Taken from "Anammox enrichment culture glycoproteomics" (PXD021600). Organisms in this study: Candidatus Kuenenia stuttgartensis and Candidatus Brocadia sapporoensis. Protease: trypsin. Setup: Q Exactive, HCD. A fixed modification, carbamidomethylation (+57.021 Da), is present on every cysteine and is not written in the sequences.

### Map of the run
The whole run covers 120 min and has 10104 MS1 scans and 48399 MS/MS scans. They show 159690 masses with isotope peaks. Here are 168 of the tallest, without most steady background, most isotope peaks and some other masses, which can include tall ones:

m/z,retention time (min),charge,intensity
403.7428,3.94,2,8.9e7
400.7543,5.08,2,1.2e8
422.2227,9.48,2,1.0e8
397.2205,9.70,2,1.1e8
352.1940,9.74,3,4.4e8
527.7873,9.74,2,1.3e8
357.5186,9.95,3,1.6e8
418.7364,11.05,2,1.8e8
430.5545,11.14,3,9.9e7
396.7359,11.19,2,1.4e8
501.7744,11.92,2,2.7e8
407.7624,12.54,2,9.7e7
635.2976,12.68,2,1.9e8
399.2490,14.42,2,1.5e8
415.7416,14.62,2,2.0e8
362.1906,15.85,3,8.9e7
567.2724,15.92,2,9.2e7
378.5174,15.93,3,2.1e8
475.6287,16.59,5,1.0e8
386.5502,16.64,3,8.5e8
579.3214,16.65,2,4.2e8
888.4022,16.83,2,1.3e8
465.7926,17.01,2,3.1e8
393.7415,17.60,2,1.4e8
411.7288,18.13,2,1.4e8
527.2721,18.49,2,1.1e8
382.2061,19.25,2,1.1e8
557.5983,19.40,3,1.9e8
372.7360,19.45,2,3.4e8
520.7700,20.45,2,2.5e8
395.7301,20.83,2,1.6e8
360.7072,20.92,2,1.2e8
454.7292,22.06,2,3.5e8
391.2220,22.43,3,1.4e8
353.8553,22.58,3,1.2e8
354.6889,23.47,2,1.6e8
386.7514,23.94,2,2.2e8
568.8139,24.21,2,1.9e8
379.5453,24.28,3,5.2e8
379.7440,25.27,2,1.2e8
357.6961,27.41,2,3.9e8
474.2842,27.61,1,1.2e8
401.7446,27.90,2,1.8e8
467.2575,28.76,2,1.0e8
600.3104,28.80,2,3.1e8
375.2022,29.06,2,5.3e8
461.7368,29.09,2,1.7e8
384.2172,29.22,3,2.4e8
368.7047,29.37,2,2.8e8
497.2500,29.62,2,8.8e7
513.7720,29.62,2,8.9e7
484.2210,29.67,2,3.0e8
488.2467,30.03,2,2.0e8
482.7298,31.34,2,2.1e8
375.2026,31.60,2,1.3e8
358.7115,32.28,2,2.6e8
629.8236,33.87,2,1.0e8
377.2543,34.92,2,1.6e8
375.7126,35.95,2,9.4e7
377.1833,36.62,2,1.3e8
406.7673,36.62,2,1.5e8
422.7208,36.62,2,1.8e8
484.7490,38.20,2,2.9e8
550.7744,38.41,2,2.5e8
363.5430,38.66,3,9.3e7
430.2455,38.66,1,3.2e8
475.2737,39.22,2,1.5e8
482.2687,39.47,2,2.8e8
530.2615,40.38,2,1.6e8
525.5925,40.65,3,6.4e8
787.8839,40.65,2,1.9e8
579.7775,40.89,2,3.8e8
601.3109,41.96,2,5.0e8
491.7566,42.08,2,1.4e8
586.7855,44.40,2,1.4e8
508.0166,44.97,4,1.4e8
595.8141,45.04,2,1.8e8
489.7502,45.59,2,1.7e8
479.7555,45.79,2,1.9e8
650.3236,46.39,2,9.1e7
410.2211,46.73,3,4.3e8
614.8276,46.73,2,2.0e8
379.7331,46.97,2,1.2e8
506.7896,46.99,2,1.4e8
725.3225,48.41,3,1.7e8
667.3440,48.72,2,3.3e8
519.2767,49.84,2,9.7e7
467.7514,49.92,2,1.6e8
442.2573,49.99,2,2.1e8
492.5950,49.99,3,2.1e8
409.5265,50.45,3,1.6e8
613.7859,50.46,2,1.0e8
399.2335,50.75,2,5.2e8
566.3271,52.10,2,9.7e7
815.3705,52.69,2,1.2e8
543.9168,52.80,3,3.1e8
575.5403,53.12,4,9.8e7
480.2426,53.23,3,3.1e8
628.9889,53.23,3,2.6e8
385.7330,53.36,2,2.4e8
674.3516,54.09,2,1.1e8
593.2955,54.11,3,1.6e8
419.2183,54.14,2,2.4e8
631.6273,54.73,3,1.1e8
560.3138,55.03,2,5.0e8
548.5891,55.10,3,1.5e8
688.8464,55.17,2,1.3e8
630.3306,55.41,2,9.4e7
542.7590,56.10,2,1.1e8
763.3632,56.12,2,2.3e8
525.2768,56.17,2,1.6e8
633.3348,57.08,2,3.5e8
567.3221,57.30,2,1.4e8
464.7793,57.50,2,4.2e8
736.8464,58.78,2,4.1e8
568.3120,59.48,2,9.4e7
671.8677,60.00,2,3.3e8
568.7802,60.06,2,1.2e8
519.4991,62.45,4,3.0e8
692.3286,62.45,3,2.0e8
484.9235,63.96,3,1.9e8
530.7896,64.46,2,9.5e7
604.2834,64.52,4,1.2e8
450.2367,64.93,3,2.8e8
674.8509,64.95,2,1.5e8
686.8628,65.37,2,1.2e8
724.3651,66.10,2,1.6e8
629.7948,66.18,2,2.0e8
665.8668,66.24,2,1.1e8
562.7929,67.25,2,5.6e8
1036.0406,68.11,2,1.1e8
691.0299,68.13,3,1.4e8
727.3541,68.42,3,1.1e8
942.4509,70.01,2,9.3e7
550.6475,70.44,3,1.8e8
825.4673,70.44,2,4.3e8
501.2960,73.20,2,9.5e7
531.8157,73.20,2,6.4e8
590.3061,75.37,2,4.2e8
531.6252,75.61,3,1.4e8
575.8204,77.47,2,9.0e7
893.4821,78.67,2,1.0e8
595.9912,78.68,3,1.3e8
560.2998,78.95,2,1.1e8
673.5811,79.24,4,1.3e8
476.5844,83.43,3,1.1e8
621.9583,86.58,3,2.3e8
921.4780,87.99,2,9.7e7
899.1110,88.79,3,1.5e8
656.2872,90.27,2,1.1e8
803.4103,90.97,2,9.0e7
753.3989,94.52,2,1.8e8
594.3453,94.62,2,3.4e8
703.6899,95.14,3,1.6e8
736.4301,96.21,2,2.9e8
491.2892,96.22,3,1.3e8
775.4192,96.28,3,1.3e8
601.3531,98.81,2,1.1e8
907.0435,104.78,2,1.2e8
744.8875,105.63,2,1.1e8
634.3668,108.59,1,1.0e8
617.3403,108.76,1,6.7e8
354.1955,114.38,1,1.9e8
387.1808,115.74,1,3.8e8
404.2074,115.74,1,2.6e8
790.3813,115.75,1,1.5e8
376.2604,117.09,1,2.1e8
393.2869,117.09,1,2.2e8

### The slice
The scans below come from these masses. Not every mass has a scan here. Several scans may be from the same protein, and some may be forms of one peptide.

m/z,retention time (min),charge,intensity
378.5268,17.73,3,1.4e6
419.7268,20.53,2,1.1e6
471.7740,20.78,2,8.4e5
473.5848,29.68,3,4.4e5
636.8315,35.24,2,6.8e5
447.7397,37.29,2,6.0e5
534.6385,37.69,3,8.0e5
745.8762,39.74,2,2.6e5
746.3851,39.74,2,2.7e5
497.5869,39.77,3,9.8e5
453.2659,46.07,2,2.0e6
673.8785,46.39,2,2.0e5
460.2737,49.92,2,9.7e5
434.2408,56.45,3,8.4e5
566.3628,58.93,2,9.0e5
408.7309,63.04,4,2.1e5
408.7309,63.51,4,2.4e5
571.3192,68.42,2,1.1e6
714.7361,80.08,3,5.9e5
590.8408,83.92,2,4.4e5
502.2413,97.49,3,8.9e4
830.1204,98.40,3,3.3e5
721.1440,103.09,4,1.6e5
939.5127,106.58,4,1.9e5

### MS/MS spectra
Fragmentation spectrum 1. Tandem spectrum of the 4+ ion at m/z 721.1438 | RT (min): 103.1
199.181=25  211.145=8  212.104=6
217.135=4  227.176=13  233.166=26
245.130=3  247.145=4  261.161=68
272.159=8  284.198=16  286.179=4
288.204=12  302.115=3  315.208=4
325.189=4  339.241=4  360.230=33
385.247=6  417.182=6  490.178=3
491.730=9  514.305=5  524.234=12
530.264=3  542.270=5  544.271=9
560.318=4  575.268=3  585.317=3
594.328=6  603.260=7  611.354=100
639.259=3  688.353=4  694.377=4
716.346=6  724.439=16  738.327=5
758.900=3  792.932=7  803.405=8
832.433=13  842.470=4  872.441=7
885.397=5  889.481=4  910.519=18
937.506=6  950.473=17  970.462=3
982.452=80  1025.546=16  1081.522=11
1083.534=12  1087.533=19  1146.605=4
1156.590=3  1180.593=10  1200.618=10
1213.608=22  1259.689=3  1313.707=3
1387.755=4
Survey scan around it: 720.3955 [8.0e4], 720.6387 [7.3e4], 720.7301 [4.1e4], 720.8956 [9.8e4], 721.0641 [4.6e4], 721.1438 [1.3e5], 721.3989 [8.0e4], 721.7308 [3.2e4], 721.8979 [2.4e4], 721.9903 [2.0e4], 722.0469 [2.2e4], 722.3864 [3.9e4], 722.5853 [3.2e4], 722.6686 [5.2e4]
Call: LGEESKLDPNIVSALLLHFNEINSAR selected as M+2
Match probability: 90%
Protein: HD-GYP domain-containing protein (KsCSTR_41550, Q1PXM8, Kuenenia stuttgartiensis)
Ion assignments: 272.159 = a3, 542.270 = b10++, 544.271 = y9++, 560.318 = y5, 792.932 = y14++, 803.405 = y7, 842.470 = y15++, 872.441 = b8, 950.473 = y8, 1083.534 = b10, 1087.533 = y9, 1200.618 = y10, 1313.707 = y11

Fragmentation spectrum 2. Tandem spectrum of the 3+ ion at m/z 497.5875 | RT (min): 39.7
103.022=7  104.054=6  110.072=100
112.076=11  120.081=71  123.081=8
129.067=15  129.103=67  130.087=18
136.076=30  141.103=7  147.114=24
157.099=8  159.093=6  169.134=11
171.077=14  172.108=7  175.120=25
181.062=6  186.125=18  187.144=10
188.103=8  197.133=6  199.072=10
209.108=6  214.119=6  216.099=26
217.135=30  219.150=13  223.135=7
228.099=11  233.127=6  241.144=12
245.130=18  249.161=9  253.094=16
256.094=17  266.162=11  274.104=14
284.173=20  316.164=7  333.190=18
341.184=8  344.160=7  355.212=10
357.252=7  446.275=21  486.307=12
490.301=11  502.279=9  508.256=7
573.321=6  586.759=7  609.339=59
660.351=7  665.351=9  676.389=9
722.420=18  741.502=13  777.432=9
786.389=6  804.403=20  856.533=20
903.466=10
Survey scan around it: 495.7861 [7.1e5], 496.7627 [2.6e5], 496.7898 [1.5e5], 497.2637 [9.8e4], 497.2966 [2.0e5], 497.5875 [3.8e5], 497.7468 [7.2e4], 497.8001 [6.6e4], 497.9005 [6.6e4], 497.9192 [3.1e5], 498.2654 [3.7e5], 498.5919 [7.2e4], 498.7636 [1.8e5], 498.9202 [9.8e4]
Call: TNQPFVGSSAFAHK
Match probability: 99%
Protein: Citramalate synthase (leuA, Q1Q5P8, Kuenenia stuttgartiensis)
Ion assignments: 110.072 = immonium H, 120.081 = immonium F, 129.103 = y1-H2O, 130.087 = y1-NH3, 147.114 = y1, 188.103 = a2, 199.072 = b2-NH3, 216.099 = b2, 266.162 = y2-H2O, 284.173 = y2, 316.164 = a3, 344.160 = b3, 355.212 = y3, 502.279 = y4, 573.321 = y5, 660.351 = y6, 786.389 = y8-H2O, 804.403 = y8, 903.466 = y9

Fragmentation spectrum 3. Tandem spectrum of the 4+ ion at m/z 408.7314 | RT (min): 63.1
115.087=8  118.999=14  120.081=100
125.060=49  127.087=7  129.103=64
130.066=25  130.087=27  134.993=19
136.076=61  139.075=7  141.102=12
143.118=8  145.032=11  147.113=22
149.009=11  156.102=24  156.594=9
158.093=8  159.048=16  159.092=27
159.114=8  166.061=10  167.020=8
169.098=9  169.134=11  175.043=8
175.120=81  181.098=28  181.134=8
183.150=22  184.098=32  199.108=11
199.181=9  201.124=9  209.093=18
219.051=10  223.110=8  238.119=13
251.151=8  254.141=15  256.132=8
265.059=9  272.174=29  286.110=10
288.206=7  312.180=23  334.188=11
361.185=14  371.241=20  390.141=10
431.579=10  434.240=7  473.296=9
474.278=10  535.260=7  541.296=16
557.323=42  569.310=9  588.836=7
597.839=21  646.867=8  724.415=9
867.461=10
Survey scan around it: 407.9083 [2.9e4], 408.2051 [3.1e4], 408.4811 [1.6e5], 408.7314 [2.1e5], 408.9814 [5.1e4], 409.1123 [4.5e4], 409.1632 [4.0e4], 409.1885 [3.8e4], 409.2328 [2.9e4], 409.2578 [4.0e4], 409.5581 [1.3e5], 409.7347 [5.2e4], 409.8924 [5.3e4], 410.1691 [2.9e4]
Call: KVPYGSYILHIADR
Match probability: 90%
Protein: HD-GYP domain-containing protein (KsCSTR_41550, Q1PXM8, Kuenenia stuttgartiensis)
Ion assignments: 136.076 = immonium Y, 158.093 = y1-NH3, 175.120 = y1, 181.098 = y3++, 361.185 = y3, 724.415 = y6

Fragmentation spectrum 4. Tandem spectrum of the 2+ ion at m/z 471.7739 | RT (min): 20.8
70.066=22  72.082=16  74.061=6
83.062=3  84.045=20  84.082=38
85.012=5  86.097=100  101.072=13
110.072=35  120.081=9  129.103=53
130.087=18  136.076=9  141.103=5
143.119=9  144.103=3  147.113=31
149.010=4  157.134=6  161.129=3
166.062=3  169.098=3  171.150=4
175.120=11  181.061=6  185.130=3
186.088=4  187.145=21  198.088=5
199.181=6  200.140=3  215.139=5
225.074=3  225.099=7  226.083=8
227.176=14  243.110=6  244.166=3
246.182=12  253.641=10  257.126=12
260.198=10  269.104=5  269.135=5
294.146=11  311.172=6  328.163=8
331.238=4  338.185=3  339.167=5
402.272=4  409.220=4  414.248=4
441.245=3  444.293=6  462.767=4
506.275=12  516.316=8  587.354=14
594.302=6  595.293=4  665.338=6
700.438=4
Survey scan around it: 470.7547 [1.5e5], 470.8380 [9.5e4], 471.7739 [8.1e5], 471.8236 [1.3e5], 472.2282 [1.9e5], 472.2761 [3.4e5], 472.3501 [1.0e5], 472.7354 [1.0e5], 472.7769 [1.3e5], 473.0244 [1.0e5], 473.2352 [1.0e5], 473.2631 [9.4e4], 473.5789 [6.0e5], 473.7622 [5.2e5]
Call: QNIANAAIK
Match probability: 99%
Protein: Pyridoxal phosphate homeostasis protein (KsCSTR_48950, A0A6G7GY45, Kuenenia stuttgartiensis)
Ion assignments: 84.045 = immonium Q-NH3, 84.082 = immonium K-NH3, 86.097 = immonium L/I, 101.072 = a1, 129.103 = y1-H2O, 130.087 = y1-NH3, 147.113 = y1, 225.099 = b2-H2O, 226.083 = b2-NH3, 243.110 = b2, 257.126 = internal-ANA, 260.198 = y2, 328.163 = internal-ANAA, 331.238 = y3, 338.185 = b3-H2O, 339.167 = b3-NH3, 402.272 = y4, 409.220 = b4-H2O, 462.767 = parent-H2O++, 516.316 = y5, 587.354 = y6, 594.302 = b6-H2O, 665.338 = b7-H2O, 700.438 = y7

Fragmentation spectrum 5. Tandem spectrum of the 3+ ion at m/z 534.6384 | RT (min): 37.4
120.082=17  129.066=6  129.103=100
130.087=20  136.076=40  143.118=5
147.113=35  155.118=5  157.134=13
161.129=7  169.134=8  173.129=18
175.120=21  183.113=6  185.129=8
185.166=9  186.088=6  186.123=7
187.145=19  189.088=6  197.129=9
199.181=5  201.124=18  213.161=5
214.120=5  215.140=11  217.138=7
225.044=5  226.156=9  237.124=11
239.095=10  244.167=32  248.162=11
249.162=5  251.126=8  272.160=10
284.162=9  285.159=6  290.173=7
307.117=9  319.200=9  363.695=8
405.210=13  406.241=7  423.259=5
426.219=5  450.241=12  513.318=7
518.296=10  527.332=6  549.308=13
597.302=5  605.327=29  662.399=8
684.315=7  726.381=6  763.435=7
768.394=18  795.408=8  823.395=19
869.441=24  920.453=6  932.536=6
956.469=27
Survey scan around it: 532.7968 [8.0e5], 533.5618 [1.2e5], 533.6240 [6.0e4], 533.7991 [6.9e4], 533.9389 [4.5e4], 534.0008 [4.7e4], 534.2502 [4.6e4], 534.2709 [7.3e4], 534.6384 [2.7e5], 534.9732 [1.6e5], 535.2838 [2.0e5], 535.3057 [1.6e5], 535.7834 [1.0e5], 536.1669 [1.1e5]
Call: AGKKPEDITLVMATK
Match probability: 99%
Protein: Pyridoxal phosphate homeostasis protein (KsCSTR_48950, A0A6G7GY45, Kuenenia stuttgartiensis)
Ion assignments: 129.066 = b2, 129.103 = y1-H2O, 130.087 = y1-NH3, 147.113 = y1, 248.162 = y2, 319.200 = y3, 363.695 = b7++, 450.241 = y4, 518.296 = b10-H2O++, 549.308 = y5, 662.399 = y6, 726.381 = b7, 763.435 = y7
Probable second peptide in the scan: ISTYSITER, charge 2, m/z 535.28; its peaks: 175.120 = y1, 201.124 = b2, 405.210 = y3, 605.327 = y5, 768.394 = y6, 869.441 = y7, 956.469 = y8

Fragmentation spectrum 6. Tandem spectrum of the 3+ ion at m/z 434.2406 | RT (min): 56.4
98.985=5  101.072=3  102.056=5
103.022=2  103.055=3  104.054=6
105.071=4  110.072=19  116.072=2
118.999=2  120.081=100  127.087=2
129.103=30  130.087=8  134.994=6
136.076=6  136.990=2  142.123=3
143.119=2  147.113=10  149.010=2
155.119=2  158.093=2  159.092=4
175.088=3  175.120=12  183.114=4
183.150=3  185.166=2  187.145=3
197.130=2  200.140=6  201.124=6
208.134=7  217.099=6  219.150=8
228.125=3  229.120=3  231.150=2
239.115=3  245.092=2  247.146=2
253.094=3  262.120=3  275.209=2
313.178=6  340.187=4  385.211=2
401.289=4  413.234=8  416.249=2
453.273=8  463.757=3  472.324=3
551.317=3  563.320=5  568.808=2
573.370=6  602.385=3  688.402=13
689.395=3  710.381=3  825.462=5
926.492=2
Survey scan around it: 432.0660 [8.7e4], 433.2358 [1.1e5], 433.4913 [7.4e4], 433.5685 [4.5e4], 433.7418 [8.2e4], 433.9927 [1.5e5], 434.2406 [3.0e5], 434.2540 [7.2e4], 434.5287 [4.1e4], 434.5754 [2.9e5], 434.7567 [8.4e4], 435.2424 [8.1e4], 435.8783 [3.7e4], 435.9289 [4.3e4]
Call: FNLTHDTALLR
Match probability: 99%
Protein: Citramalate synthase (leuA, Q1Q5P8, Kuenenia stuttgartiensis)
Ion assignments: 110.072 = immonium H, 120.081 = immonium F, 158.093 = y1-NH3, 175.120 = y1, 239.115 = internal-TH, 245.092 = b2-NH3, 253.094 = internal-HD, 262.120 = b2, 401.289 = y3, 413.234 = y7++, 463.757 = y8++, 472.324 = y4, 568.808 = y10-NH3++, 573.370 = y5, 688.402 = y6, 825.462 = y7

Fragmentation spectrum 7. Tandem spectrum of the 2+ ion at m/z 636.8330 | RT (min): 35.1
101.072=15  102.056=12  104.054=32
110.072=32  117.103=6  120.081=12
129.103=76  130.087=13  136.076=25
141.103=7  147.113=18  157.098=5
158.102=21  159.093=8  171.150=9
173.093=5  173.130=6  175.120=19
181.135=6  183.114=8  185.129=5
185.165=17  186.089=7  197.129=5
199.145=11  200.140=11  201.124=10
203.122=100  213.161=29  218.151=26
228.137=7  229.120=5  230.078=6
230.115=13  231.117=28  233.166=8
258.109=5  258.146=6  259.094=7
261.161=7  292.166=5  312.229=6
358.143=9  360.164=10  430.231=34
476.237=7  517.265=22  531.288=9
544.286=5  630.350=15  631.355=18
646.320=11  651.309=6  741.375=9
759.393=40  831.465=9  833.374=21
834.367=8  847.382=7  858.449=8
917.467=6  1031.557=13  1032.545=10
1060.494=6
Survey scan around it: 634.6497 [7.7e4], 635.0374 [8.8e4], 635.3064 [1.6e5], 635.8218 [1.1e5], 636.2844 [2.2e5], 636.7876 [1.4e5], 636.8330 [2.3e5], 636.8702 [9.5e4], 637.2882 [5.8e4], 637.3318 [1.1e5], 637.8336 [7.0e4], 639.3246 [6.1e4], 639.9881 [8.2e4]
Call: QVQGTIN(deam)GIGER
Match probability: 75%
Protein: Citramalate synthase (leuA, Q1Q5P8, Kuenenia stuttgartiensis), if the peptide is right
Ion assignments: 101.072 = a1, 102.056 = immonium E, 175.120 = y1, 200.140 = a2, 228.137 = b2, 531.288 = y5, 646.320 = y6, 741.375 = y7-H2O, 759.393 = y7, 917.467 = y9

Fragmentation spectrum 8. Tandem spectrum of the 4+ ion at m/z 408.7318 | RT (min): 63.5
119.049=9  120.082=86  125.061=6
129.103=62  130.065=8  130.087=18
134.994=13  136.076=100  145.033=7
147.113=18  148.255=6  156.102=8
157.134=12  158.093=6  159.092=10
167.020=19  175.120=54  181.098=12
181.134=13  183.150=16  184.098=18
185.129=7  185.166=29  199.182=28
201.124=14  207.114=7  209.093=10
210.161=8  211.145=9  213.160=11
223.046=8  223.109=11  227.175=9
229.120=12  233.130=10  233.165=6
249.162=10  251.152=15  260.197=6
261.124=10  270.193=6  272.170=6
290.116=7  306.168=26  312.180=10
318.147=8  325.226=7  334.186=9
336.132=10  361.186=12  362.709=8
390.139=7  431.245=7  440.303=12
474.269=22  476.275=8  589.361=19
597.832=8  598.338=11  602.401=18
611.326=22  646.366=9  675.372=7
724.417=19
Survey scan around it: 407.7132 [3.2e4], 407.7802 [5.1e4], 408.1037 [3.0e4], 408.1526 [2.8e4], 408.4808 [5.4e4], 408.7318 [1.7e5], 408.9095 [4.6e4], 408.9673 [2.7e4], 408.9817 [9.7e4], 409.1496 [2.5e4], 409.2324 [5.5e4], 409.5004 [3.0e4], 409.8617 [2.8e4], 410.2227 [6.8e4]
The same precursor as scan 3 and at about the same time. Recurring here: scan 3's y1, y3, y3++ and y6.
Call: KVPYGSYILHIADR
Match probability: 99%
Protein: HD-GYP domain-containing protein (KsCSTR_41550, Q1PXM8, Kuenenia stuttgartiensis)
Ion assignments: 136.076 = immonium Y, 158.093 = y1-NH3, 175.120 = y1, 181.098 = y3++, 210.161 = b2-H2O, 211.145 = b2-NH3, 229.120 = y4-NH3++, 306.168 = y5++, 318.147 = internal-PYG, 325.226 = b3, 334.186 = y8+++, 361.186 = y3, 362.709 = y6++, 474.269 = y4, 611.326 = y5, 724.417 = y6

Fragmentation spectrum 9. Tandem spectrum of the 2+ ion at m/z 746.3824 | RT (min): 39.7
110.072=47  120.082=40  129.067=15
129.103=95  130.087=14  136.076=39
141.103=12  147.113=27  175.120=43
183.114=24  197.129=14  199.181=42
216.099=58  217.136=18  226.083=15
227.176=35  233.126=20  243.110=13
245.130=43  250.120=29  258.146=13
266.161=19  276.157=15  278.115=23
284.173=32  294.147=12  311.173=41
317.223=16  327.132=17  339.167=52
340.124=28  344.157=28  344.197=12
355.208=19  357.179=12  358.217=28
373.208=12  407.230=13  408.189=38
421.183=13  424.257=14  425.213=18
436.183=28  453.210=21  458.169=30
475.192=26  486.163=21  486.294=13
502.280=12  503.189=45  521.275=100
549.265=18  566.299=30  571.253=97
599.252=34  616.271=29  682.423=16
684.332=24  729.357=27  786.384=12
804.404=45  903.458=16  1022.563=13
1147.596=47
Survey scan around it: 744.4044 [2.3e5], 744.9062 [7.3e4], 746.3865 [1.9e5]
Call: TNQPFVGSSAFAHK selected as M+1
Match probability: 99%
Protein: Citramalate synthase (leuA, Q1Q5P8, Kuenenia stuttgartiensis)
Ion assignments: 110.072 = immonium H, 120.082 = immonium F, 129.103 = y1-H2O, 130.087 = y1-NH3, 147.113 = y1, 216.099 = b2, 266.161 = y2-H2O, 284.173 = y2, 327.132 = b3-NH3, 344.157 = b3, 344.197 = internal-PFV, 355.208 = y3, 502.280 = y4, 571.253 = b5-NH3, 804.404 = y8, 1147.596 = y11

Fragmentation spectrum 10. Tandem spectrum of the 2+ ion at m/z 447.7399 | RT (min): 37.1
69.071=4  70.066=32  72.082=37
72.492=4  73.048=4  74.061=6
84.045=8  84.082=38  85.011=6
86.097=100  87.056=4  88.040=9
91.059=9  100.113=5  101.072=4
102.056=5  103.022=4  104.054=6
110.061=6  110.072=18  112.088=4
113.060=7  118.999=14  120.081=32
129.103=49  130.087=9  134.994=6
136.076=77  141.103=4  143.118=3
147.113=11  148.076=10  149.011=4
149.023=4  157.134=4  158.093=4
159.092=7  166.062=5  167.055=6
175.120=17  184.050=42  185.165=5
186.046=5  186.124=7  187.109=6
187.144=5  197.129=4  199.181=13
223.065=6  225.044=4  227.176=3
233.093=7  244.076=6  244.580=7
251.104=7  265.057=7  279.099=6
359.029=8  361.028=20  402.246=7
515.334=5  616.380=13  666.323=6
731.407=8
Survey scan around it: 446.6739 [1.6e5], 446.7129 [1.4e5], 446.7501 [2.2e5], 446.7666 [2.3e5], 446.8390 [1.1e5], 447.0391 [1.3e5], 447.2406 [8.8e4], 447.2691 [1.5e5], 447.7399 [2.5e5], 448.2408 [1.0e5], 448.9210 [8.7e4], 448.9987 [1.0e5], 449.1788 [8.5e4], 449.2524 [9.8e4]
Call: YDTLNIR
Match probability: 98%
Protein: Pyridoxal phosphate homeostasis protein (KsCSTR_48950, A0A6G7GY45, Kuenenia stuttgartiensis)
Ion assignments: 74.061 = immonium T, 86.097 = immonium L/I, 87.056 = immonium N, 88.040 = immonium D, 112.088 = immonium R-NH3, 136.076 = immonium Y, 158.093 = y1-NH3, 175.120 = y1, 251.104 = a2, 279.099 = b2, 402.246 = y3, 515.334 = y4, 616.380 = y5, 731.407 = y6

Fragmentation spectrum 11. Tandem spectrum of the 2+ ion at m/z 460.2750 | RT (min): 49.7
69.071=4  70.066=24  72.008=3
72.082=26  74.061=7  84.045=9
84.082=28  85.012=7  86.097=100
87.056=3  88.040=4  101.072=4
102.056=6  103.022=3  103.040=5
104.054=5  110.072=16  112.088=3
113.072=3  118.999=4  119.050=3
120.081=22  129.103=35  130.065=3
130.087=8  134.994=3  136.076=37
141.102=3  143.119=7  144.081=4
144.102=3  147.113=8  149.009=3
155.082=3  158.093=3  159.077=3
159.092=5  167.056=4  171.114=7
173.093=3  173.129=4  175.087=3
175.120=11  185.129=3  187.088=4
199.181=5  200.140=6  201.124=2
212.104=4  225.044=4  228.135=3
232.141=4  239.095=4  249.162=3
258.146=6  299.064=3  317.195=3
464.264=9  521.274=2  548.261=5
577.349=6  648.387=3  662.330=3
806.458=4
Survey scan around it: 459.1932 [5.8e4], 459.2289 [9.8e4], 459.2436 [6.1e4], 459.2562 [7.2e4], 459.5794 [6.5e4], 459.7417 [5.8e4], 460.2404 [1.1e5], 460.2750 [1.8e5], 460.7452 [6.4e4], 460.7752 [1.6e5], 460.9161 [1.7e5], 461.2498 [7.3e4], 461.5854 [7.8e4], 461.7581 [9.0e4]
Call: no reliable match

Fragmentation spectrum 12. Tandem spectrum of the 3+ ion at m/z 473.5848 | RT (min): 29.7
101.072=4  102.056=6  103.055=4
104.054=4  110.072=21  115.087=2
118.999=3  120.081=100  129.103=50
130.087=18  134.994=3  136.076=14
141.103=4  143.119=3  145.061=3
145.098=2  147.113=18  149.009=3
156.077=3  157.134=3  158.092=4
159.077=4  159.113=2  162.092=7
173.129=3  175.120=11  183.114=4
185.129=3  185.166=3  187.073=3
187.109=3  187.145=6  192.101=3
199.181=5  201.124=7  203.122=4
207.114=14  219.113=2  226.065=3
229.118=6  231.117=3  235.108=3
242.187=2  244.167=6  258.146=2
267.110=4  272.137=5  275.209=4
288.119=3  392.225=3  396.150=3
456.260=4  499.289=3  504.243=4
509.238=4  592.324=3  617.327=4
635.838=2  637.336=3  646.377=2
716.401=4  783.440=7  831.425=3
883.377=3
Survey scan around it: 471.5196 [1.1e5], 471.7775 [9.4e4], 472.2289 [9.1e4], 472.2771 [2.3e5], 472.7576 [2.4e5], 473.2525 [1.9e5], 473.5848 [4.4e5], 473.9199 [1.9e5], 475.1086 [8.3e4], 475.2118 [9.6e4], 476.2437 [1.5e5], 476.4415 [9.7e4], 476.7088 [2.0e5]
Call: FSGETIHEELKK selected as M+1
Match probability: 99%
Protein: HD-GYP domain-containing protein (KsCSTR_41550, Q1PXM8, Kuenenia stuttgartiensis)
Ion assignments: 102.056 = immonium E, 110.072 = immonium H, 120.081 = immonium F, 129.103 = y1-H2O, 130.087 = y1-NH3, 145.061 = internal-SG, 147.113 = y1, 159.077 = internal-GE-CO, 187.073 = internal-GE, 207.114 = a2, 235.108 = b2, 242.187 = internal-LK, 267.110 = internal-HE, 275.209 = y2, 288.119 = internal-GET, 392.225 = y6++, 499.289 = y8++, 509.238 = internal-IHEE, 592.324 = y10++, 635.838 = y11++, 646.377 = y5, 783.440 = y6

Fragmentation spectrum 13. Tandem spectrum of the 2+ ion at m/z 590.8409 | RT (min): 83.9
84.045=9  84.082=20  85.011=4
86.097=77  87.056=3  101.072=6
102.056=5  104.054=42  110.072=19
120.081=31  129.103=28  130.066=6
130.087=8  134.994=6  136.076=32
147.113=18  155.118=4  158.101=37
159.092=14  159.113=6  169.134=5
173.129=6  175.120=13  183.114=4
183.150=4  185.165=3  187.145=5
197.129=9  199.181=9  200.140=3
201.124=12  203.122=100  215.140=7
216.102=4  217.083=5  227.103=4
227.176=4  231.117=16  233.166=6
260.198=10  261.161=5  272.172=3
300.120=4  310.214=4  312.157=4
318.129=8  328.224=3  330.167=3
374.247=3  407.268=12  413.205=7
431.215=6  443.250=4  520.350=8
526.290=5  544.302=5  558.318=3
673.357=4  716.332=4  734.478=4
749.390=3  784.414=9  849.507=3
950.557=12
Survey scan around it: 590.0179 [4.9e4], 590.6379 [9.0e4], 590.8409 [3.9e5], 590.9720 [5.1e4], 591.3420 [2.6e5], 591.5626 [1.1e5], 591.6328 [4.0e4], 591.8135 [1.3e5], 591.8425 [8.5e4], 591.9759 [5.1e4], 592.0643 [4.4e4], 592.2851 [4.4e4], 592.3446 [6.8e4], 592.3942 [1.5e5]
Call: MVTDTILFLK
Match probability: 99%
Protein: Citramalate synthase (leuA, Q1Q5P8, Kuenenia stuttgartiensis)
Ion assignments: 84.082 = immonium K-NH3, 86.097 = immonium L/I, 104.054 = immonium M, 120.081 = immonium F, 129.103 = y1-H2O, 130.087 = y1-NH3, 147.113 = y1, 173.129 = internal-VT-CO, 183.114 = internal-VT-H2O, 187.145 = internal-TI-CO, 197.129 = internal-TI-H2O, 199.181 = internal-IL-CO, 201.124 = internal-VT, 203.122 = a2, 215.140 = internal-TI, 217.083 = internal-TD, 227.176 = internal-IL, 231.117 = b2, 233.166 = internal-LF-CO, 260.198 = y2, 261.161 = internal-LF, 300.120 = internal-TDT-H2O, 310.214 = internal-TIL-H2O, 312.157 = internal-DTI-H2O, 318.129 = internal-TDT, 328.224 = internal-TIL, 330.167 = internal-DTI, 374.247 = internal-ILF, 407.268 = y3, 431.215 = internal-TDTI, 443.250 = internal-DTIL, 520.350 = y4, 734.478 = y6, 849.507 = y7, 950.557 = y8

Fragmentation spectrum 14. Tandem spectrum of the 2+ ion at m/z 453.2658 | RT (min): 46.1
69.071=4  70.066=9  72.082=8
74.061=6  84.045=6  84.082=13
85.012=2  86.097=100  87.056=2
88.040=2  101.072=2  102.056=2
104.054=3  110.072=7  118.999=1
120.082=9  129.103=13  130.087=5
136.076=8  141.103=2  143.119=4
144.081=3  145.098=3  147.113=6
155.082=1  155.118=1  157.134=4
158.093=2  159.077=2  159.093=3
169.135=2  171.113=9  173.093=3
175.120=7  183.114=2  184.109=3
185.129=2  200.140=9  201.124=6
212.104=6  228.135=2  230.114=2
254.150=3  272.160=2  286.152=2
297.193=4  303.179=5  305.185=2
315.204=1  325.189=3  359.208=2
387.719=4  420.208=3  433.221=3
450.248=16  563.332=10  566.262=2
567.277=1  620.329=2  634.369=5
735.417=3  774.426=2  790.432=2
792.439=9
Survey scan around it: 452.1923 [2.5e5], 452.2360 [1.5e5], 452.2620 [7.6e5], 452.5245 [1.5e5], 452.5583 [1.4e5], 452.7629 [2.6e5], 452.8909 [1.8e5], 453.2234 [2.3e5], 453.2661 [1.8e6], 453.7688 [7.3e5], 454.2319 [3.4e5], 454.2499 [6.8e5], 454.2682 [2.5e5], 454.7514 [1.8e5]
Call: IGTAIFGAR
Match probability: 99%
Protein: Pyridoxal phosphate homeostasis protein (KsCSTR_48950, A0A6G7GY45, Kuenenia stuttgartiensis)
Ion assignments: 74.061 = immonium T, 86.097 = immonium L/I, 120.082 = immonium F, 143.119 = a2, 145.098 = internal-TA-CO, 155.082 = internal-TA-H2O, 157.134 = internal-AI-CO, 158.093 = y1-NH3, 159.077 = internal-GT, 171.113 = b2, 173.093 = internal-TA, 175.120 = y1, 185.129 = internal-AI, 212.104 = internal-GTA-H2O, 230.114 = internal-GTA, 254.150 = b3-H2O, 272.160 = b3, 286.152 = y3-NH3, 303.179 = y3, 325.189 = b4-H2O, 359.208 = y7-H2O++, 387.719 = y8-H2O++, 433.221 = y4-NH3, 450.248 = y4, 563.332 = y5, 634.369 = y6, 735.417 = y7, 774.426 = y8-H2O, 792.439 = y8

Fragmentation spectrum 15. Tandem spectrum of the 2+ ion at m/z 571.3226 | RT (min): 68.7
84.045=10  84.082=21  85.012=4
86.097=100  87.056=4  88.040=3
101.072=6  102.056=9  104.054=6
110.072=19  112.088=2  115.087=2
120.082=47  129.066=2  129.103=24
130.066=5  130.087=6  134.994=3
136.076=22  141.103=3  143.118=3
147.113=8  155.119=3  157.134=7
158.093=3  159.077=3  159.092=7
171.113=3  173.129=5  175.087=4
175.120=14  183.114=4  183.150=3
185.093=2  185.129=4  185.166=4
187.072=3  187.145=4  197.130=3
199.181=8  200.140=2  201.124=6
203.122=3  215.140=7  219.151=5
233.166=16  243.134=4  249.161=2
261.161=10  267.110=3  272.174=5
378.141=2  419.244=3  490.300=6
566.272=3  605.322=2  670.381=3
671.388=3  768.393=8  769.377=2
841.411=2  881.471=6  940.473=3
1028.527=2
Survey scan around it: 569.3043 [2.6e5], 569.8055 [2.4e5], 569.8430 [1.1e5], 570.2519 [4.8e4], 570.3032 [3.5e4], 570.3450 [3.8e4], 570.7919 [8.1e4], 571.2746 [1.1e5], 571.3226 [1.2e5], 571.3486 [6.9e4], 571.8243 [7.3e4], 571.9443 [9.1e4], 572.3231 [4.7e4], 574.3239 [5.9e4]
Call: IFIYDTTLR
Match probability: 90%
Protein: Citramalate synthase (leuA, Q1Q5P8, Kuenenia stuttgartiensis)
Ion assignments: 86.097 = immonium L/I, 88.040 = immonium D, 112.088 = immonium R-NH3, 120.082 = immonium F, 136.076 = immonium Y, 158.093 = y1-NH3, 175.120 = y1, 187.145 = internal-TL-CO, 197.130 = internal-TL-H2O, 215.140 = internal-TL, 233.166 = a2, 261.161 = b2, 490.300 = y4, 605.322 = y5, 768.393 = y6, 881.471 = y7

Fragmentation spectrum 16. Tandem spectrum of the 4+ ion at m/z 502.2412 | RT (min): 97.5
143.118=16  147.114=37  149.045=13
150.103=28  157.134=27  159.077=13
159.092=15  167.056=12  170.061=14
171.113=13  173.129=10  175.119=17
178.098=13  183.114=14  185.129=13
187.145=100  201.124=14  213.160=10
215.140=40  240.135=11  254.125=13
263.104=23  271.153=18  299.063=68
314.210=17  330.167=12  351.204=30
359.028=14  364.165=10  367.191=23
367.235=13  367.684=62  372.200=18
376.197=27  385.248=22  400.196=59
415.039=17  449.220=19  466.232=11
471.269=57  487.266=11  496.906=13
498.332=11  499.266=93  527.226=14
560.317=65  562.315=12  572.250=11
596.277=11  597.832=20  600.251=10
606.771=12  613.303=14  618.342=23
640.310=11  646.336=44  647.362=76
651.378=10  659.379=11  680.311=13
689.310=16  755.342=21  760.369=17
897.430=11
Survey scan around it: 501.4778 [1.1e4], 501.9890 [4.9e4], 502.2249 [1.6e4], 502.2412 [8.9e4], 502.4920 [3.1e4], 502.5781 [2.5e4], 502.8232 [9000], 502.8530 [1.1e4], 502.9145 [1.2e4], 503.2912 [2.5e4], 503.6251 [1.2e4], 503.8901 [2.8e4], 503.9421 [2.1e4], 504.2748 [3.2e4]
Call: NREVFFDAEHFFDGFK selected as M+1
Match probability: 99%
Protein: Citramalate synthase (leuA, Q1Q5P8, Kuenenia stuttgartiensis)
Ion assignments: 147.114 = y1, 254.125 = b2-NH3, 271.153 = b2, 351.204 = y3, 372.200 = a3, 400.196 = b3, 449.220 = y7++, 466.232 = y4, 471.269 = a4, 499.266 = b4, 596.277 = y5-NH3, 606.771 = y10++, 613.303 = y5, 618.342 = a5, 646.336 = b5, 680.311 = y11++, 760.369 = y6, 897.430 = y7

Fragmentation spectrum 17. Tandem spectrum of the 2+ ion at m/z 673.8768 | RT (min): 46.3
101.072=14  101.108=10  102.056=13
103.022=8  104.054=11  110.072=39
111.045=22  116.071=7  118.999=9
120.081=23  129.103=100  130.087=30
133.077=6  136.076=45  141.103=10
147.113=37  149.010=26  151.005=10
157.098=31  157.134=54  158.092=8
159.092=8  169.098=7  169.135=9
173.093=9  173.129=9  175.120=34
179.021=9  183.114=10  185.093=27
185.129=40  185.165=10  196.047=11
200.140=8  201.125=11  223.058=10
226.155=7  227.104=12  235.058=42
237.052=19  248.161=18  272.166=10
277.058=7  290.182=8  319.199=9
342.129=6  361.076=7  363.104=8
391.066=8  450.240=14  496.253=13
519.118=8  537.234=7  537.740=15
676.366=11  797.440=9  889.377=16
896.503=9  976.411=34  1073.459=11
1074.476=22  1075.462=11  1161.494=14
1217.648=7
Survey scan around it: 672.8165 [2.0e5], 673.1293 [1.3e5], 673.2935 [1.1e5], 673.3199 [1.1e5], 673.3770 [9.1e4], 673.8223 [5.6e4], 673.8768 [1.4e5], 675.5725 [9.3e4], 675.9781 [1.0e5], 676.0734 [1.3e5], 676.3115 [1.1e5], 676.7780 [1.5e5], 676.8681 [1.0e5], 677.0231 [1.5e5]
Call: KPEDITLVMATK selected as M+1
Match probability: 90%
Protein: Pyridoxal phosphate homeostasis protein (KsCSTR_48950, A0A6G7GY45, Kuenenia stuttgartiensis)
Ion assignments: 101.108 = a1, 102.056 = immonium E, 104.054 = immonium M, 129.103 = y1-H2O, 130.087 = y1-NH3, 147.113 = y1, 226.155 = b2, 248.161 = y2, 319.199 = y3, 450.240 = y4, 797.440 = b7, 896.503 = b8, 1217.648 = y11

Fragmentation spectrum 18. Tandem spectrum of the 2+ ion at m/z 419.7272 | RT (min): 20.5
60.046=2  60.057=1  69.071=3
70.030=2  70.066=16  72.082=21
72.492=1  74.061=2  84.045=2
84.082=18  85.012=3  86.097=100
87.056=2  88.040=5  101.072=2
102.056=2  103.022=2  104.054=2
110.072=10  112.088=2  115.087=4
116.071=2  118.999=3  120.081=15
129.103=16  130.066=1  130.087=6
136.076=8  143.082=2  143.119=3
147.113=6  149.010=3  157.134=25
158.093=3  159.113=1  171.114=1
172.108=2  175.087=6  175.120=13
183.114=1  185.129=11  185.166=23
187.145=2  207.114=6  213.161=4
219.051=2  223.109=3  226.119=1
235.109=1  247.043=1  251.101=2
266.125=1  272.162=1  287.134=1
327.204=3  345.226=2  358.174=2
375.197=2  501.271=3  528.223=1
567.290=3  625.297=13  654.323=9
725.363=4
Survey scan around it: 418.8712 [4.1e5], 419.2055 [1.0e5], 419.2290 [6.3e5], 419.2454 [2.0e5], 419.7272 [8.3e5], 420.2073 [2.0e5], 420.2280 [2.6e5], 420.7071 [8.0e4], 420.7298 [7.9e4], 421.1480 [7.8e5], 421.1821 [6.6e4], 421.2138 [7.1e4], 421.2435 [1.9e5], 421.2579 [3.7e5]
Call: IASFGSTR
Match probability: 95%
Protein: Citramalate synthase (leuA, Q1Q5P8, Kuenenia stuttgartiensis)
Ion assignments: 60.046 = immonium S, 74.061 = immonium T, 86.097 = immonium L/I, 112.088 = immonium R-NH3, 120.081 = immonium F, 157.134 = a2, 158.093 = y1-NH3, 175.120 = y1, 185.129 = b2, 207.114 = internal-SF-CO, 235.109 = internal-SF, 272.162 = b3, 567.290 = y5, 654.323 = y6, 725.363 = y7

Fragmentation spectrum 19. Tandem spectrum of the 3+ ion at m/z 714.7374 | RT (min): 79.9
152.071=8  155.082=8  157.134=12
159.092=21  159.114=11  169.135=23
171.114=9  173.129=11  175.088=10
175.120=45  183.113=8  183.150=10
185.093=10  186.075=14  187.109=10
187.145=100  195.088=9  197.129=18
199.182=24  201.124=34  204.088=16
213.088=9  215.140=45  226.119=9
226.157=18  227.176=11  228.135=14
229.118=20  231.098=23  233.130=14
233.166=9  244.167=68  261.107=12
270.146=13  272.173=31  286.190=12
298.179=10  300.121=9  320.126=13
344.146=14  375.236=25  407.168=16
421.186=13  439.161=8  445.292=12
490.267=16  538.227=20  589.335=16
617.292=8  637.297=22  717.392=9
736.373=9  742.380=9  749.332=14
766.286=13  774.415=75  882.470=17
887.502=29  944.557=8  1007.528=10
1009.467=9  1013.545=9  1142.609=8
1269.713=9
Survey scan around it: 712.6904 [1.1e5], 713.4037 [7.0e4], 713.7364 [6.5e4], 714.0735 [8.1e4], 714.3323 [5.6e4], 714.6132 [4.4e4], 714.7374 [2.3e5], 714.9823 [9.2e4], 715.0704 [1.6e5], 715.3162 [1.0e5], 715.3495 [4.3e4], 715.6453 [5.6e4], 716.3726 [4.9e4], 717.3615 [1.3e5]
Call: VSTLINKQEEILGQVDSIR
Match probability: 99%
Protein: HD-GYP domain-containing protein (KsCSTR_41550, Q1PXM8, Kuenenia stuttgartiensis)
Ion assignments: 159.114 = a2, 175.120 = y1, 187.109 = b2, 270.146 = b3-H2O, 375.236 = y3, 490.267 = y4, 589.335 = y5, 717.392 = y6, 774.415 = y7, 887.502 = y8, 1013.545 = y18-NH3++, 1142.609 = b10

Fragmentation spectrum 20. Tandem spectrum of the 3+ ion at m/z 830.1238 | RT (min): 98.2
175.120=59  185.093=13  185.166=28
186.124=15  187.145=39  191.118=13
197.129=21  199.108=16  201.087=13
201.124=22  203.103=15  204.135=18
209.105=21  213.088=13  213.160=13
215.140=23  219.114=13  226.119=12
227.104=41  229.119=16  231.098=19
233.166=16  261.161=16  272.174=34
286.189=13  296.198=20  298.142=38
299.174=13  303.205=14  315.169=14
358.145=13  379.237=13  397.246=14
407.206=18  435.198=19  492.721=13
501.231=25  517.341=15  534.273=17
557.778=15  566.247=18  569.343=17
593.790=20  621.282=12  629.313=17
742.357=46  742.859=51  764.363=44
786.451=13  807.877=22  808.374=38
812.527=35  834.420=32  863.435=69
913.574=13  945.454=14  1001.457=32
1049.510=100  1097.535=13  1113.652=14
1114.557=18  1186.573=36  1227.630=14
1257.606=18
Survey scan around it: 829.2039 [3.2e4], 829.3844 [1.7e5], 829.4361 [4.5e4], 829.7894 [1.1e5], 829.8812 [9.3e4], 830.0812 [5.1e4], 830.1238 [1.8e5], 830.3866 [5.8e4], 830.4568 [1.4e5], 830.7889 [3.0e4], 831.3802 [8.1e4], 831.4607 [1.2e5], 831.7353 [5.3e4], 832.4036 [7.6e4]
Call: TEEDKNVNALLFAETPVVTIVGK selected as M+1
Match probability: 90%
Protein: Citramalate synthase (leuA, Q1Q5P8, Kuenenia stuttgartiensis)
Ion assignments: 186.124 = y2-H2O, 203.103 = a2, 204.135 = y2, 213.088 = b2-H2O, 231.098 = b2, 303.205 = y3, 492.721 = b9-NH3++, 501.231 = b9++, 517.341 = y5, 557.778 = b10++, 812.527 = y8, 913.574 = y9, 1001.457 = b9, 1113.652 = y11, 1114.557 = b10, 1227.630 = b11

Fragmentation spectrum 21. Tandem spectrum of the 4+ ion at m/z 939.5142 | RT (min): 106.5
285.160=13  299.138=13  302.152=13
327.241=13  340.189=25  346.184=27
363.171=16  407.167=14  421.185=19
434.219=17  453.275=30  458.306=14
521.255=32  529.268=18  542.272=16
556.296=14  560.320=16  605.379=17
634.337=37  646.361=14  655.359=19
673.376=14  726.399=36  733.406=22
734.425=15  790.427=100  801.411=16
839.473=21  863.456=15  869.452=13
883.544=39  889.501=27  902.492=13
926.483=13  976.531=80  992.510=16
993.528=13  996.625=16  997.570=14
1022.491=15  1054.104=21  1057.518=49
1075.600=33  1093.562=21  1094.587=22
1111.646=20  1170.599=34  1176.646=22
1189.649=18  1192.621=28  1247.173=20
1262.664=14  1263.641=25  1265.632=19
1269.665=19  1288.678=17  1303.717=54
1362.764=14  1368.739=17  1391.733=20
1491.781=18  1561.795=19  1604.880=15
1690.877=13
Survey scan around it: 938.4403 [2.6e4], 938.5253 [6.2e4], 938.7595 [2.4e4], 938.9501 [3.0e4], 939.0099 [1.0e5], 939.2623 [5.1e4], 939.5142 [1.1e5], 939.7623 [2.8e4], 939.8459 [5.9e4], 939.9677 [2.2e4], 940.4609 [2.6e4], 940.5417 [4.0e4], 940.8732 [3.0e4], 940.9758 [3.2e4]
Call: IAGYVHDIGMLVVPIELLEKEEPLTEEEFGIIR selected as M+3
Match probability: 90%
Protein: HD-GYP domain-containing protein (KsCSTR_41550, Q1PXM8, Kuenenia stuttgartiensis)
Ion assignments: 302.152 = internal-IGM, 340.189 = internal-PIE, 453.275 = internal-PIEL, 458.306 = y4, 529.268 = b10++, 605.379 = y5, 733.406 = b14++, 734.425 = y6, 863.456 = y7, 869.452 = b8, 926.483 = b9, 992.510 = y8, 1057.518 = b10, 1093.562 = y9, 1170.599 = b11, 1192.621 = y20++, 1269.665 = b12, 1368.739 = b13, 1561.795 = y13

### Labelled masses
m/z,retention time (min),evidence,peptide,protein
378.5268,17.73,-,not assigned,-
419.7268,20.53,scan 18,IASFGSTR,leuA
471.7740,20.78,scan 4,QNIANAAIK,Pyridoxal phosphate homeostasis protein (A0A6G7GY45)
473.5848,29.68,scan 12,FSGETIHEELKK selected as M+1,HD-GYP domain-containing protein (Q1PXM8)
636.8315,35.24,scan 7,QVQGTIN(deam)GIGER (uncertain),"leuA, if the peptide is right"
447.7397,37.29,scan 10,YDTLNIR,Pyridoxal phosphate homeostasis protein (A0A6G7GY45)
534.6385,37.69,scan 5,AGKKPEDITLVMATK,Pyridoxal phosphate homeostasis protein (A0A6G7GY45)
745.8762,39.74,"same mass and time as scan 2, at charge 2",TNQPFVGSSAFAHK,leuA
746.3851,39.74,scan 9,TNQPFVGSSAFAHK selected as M+1,leuA
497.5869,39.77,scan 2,TNQPFVGSSAFAHK,leuA
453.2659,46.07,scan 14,IGTAIFGAR,Pyridoxal phosphate homeostasis protein (A0A6G7GY45)
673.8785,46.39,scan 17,KPEDITLVMATK selected as M+1,Pyridoxal phosphate homeostasis protein (A0A6G7GY45)
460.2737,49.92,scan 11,not assigned,-
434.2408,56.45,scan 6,FNLTHDTALLR,leuA
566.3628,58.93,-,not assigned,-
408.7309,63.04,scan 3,KVPYGSYILHIADR,HD-GYP domain-containing protein (Q1PXM8)
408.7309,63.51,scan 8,KVPYGSYILHIADR,HD-GYP domain-containing protein (Q1PXM8)
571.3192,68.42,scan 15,IFIYDTTLR,leuA
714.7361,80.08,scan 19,VSTLINKQEEILGQVDSIR,HD-GYP domain-containing protein (Q1PXM8)
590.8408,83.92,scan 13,MVTDTILFLK,leuA
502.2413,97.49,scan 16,NREVFFDAEHFFDGFK selected as M+1,leuA
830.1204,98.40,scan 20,TEEDKNVNALLFAETPVVTIVGK selected as M+1,leuA
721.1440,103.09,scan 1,LGEESKLDPNIVSALLLHFNEINSAR selected as M+2,HD-GYP domain-containing protein (Q1PXM8)
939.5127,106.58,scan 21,IAGYVHDIGMLVVPIELLEKEEPLTEEEFGIIR selected as M+3,HD-GYP domain-containing protein (Q1PXM8)

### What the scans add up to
- Scans 1, 3, 8, 12, 19 and 21: 5 peptides of HD-GYP domain-containing protein (KsCSTR_41550, Q1PXM8, Kuenenia stuttgartiensis). These scans cover residues 126-158, 263-295 and 365-402 of its 424 residues.
- Scans 2, 6, 9, 13, 15, 16, 18 and 20: 7 peptides of Citramalate synthase (leuA, Q1Q5P8, Kuenenia stuttgartiensis). These scans cover residues 15-23, 81-88, 94-116, 136-145, 148-163, 296-309 and 356-366 of its 534 residues. Scan 7 may belong here too.
- Scans 4, 5, 10, 14 and 17: 5 peptides of Pyridoxal phosphate homeostasis protein (KsCSTR_48950, A0A6G7GY45, Kuenenia stuttgartiensis). These scans cover residues 12-35, 151-157 and 220-228 of its 243 residues.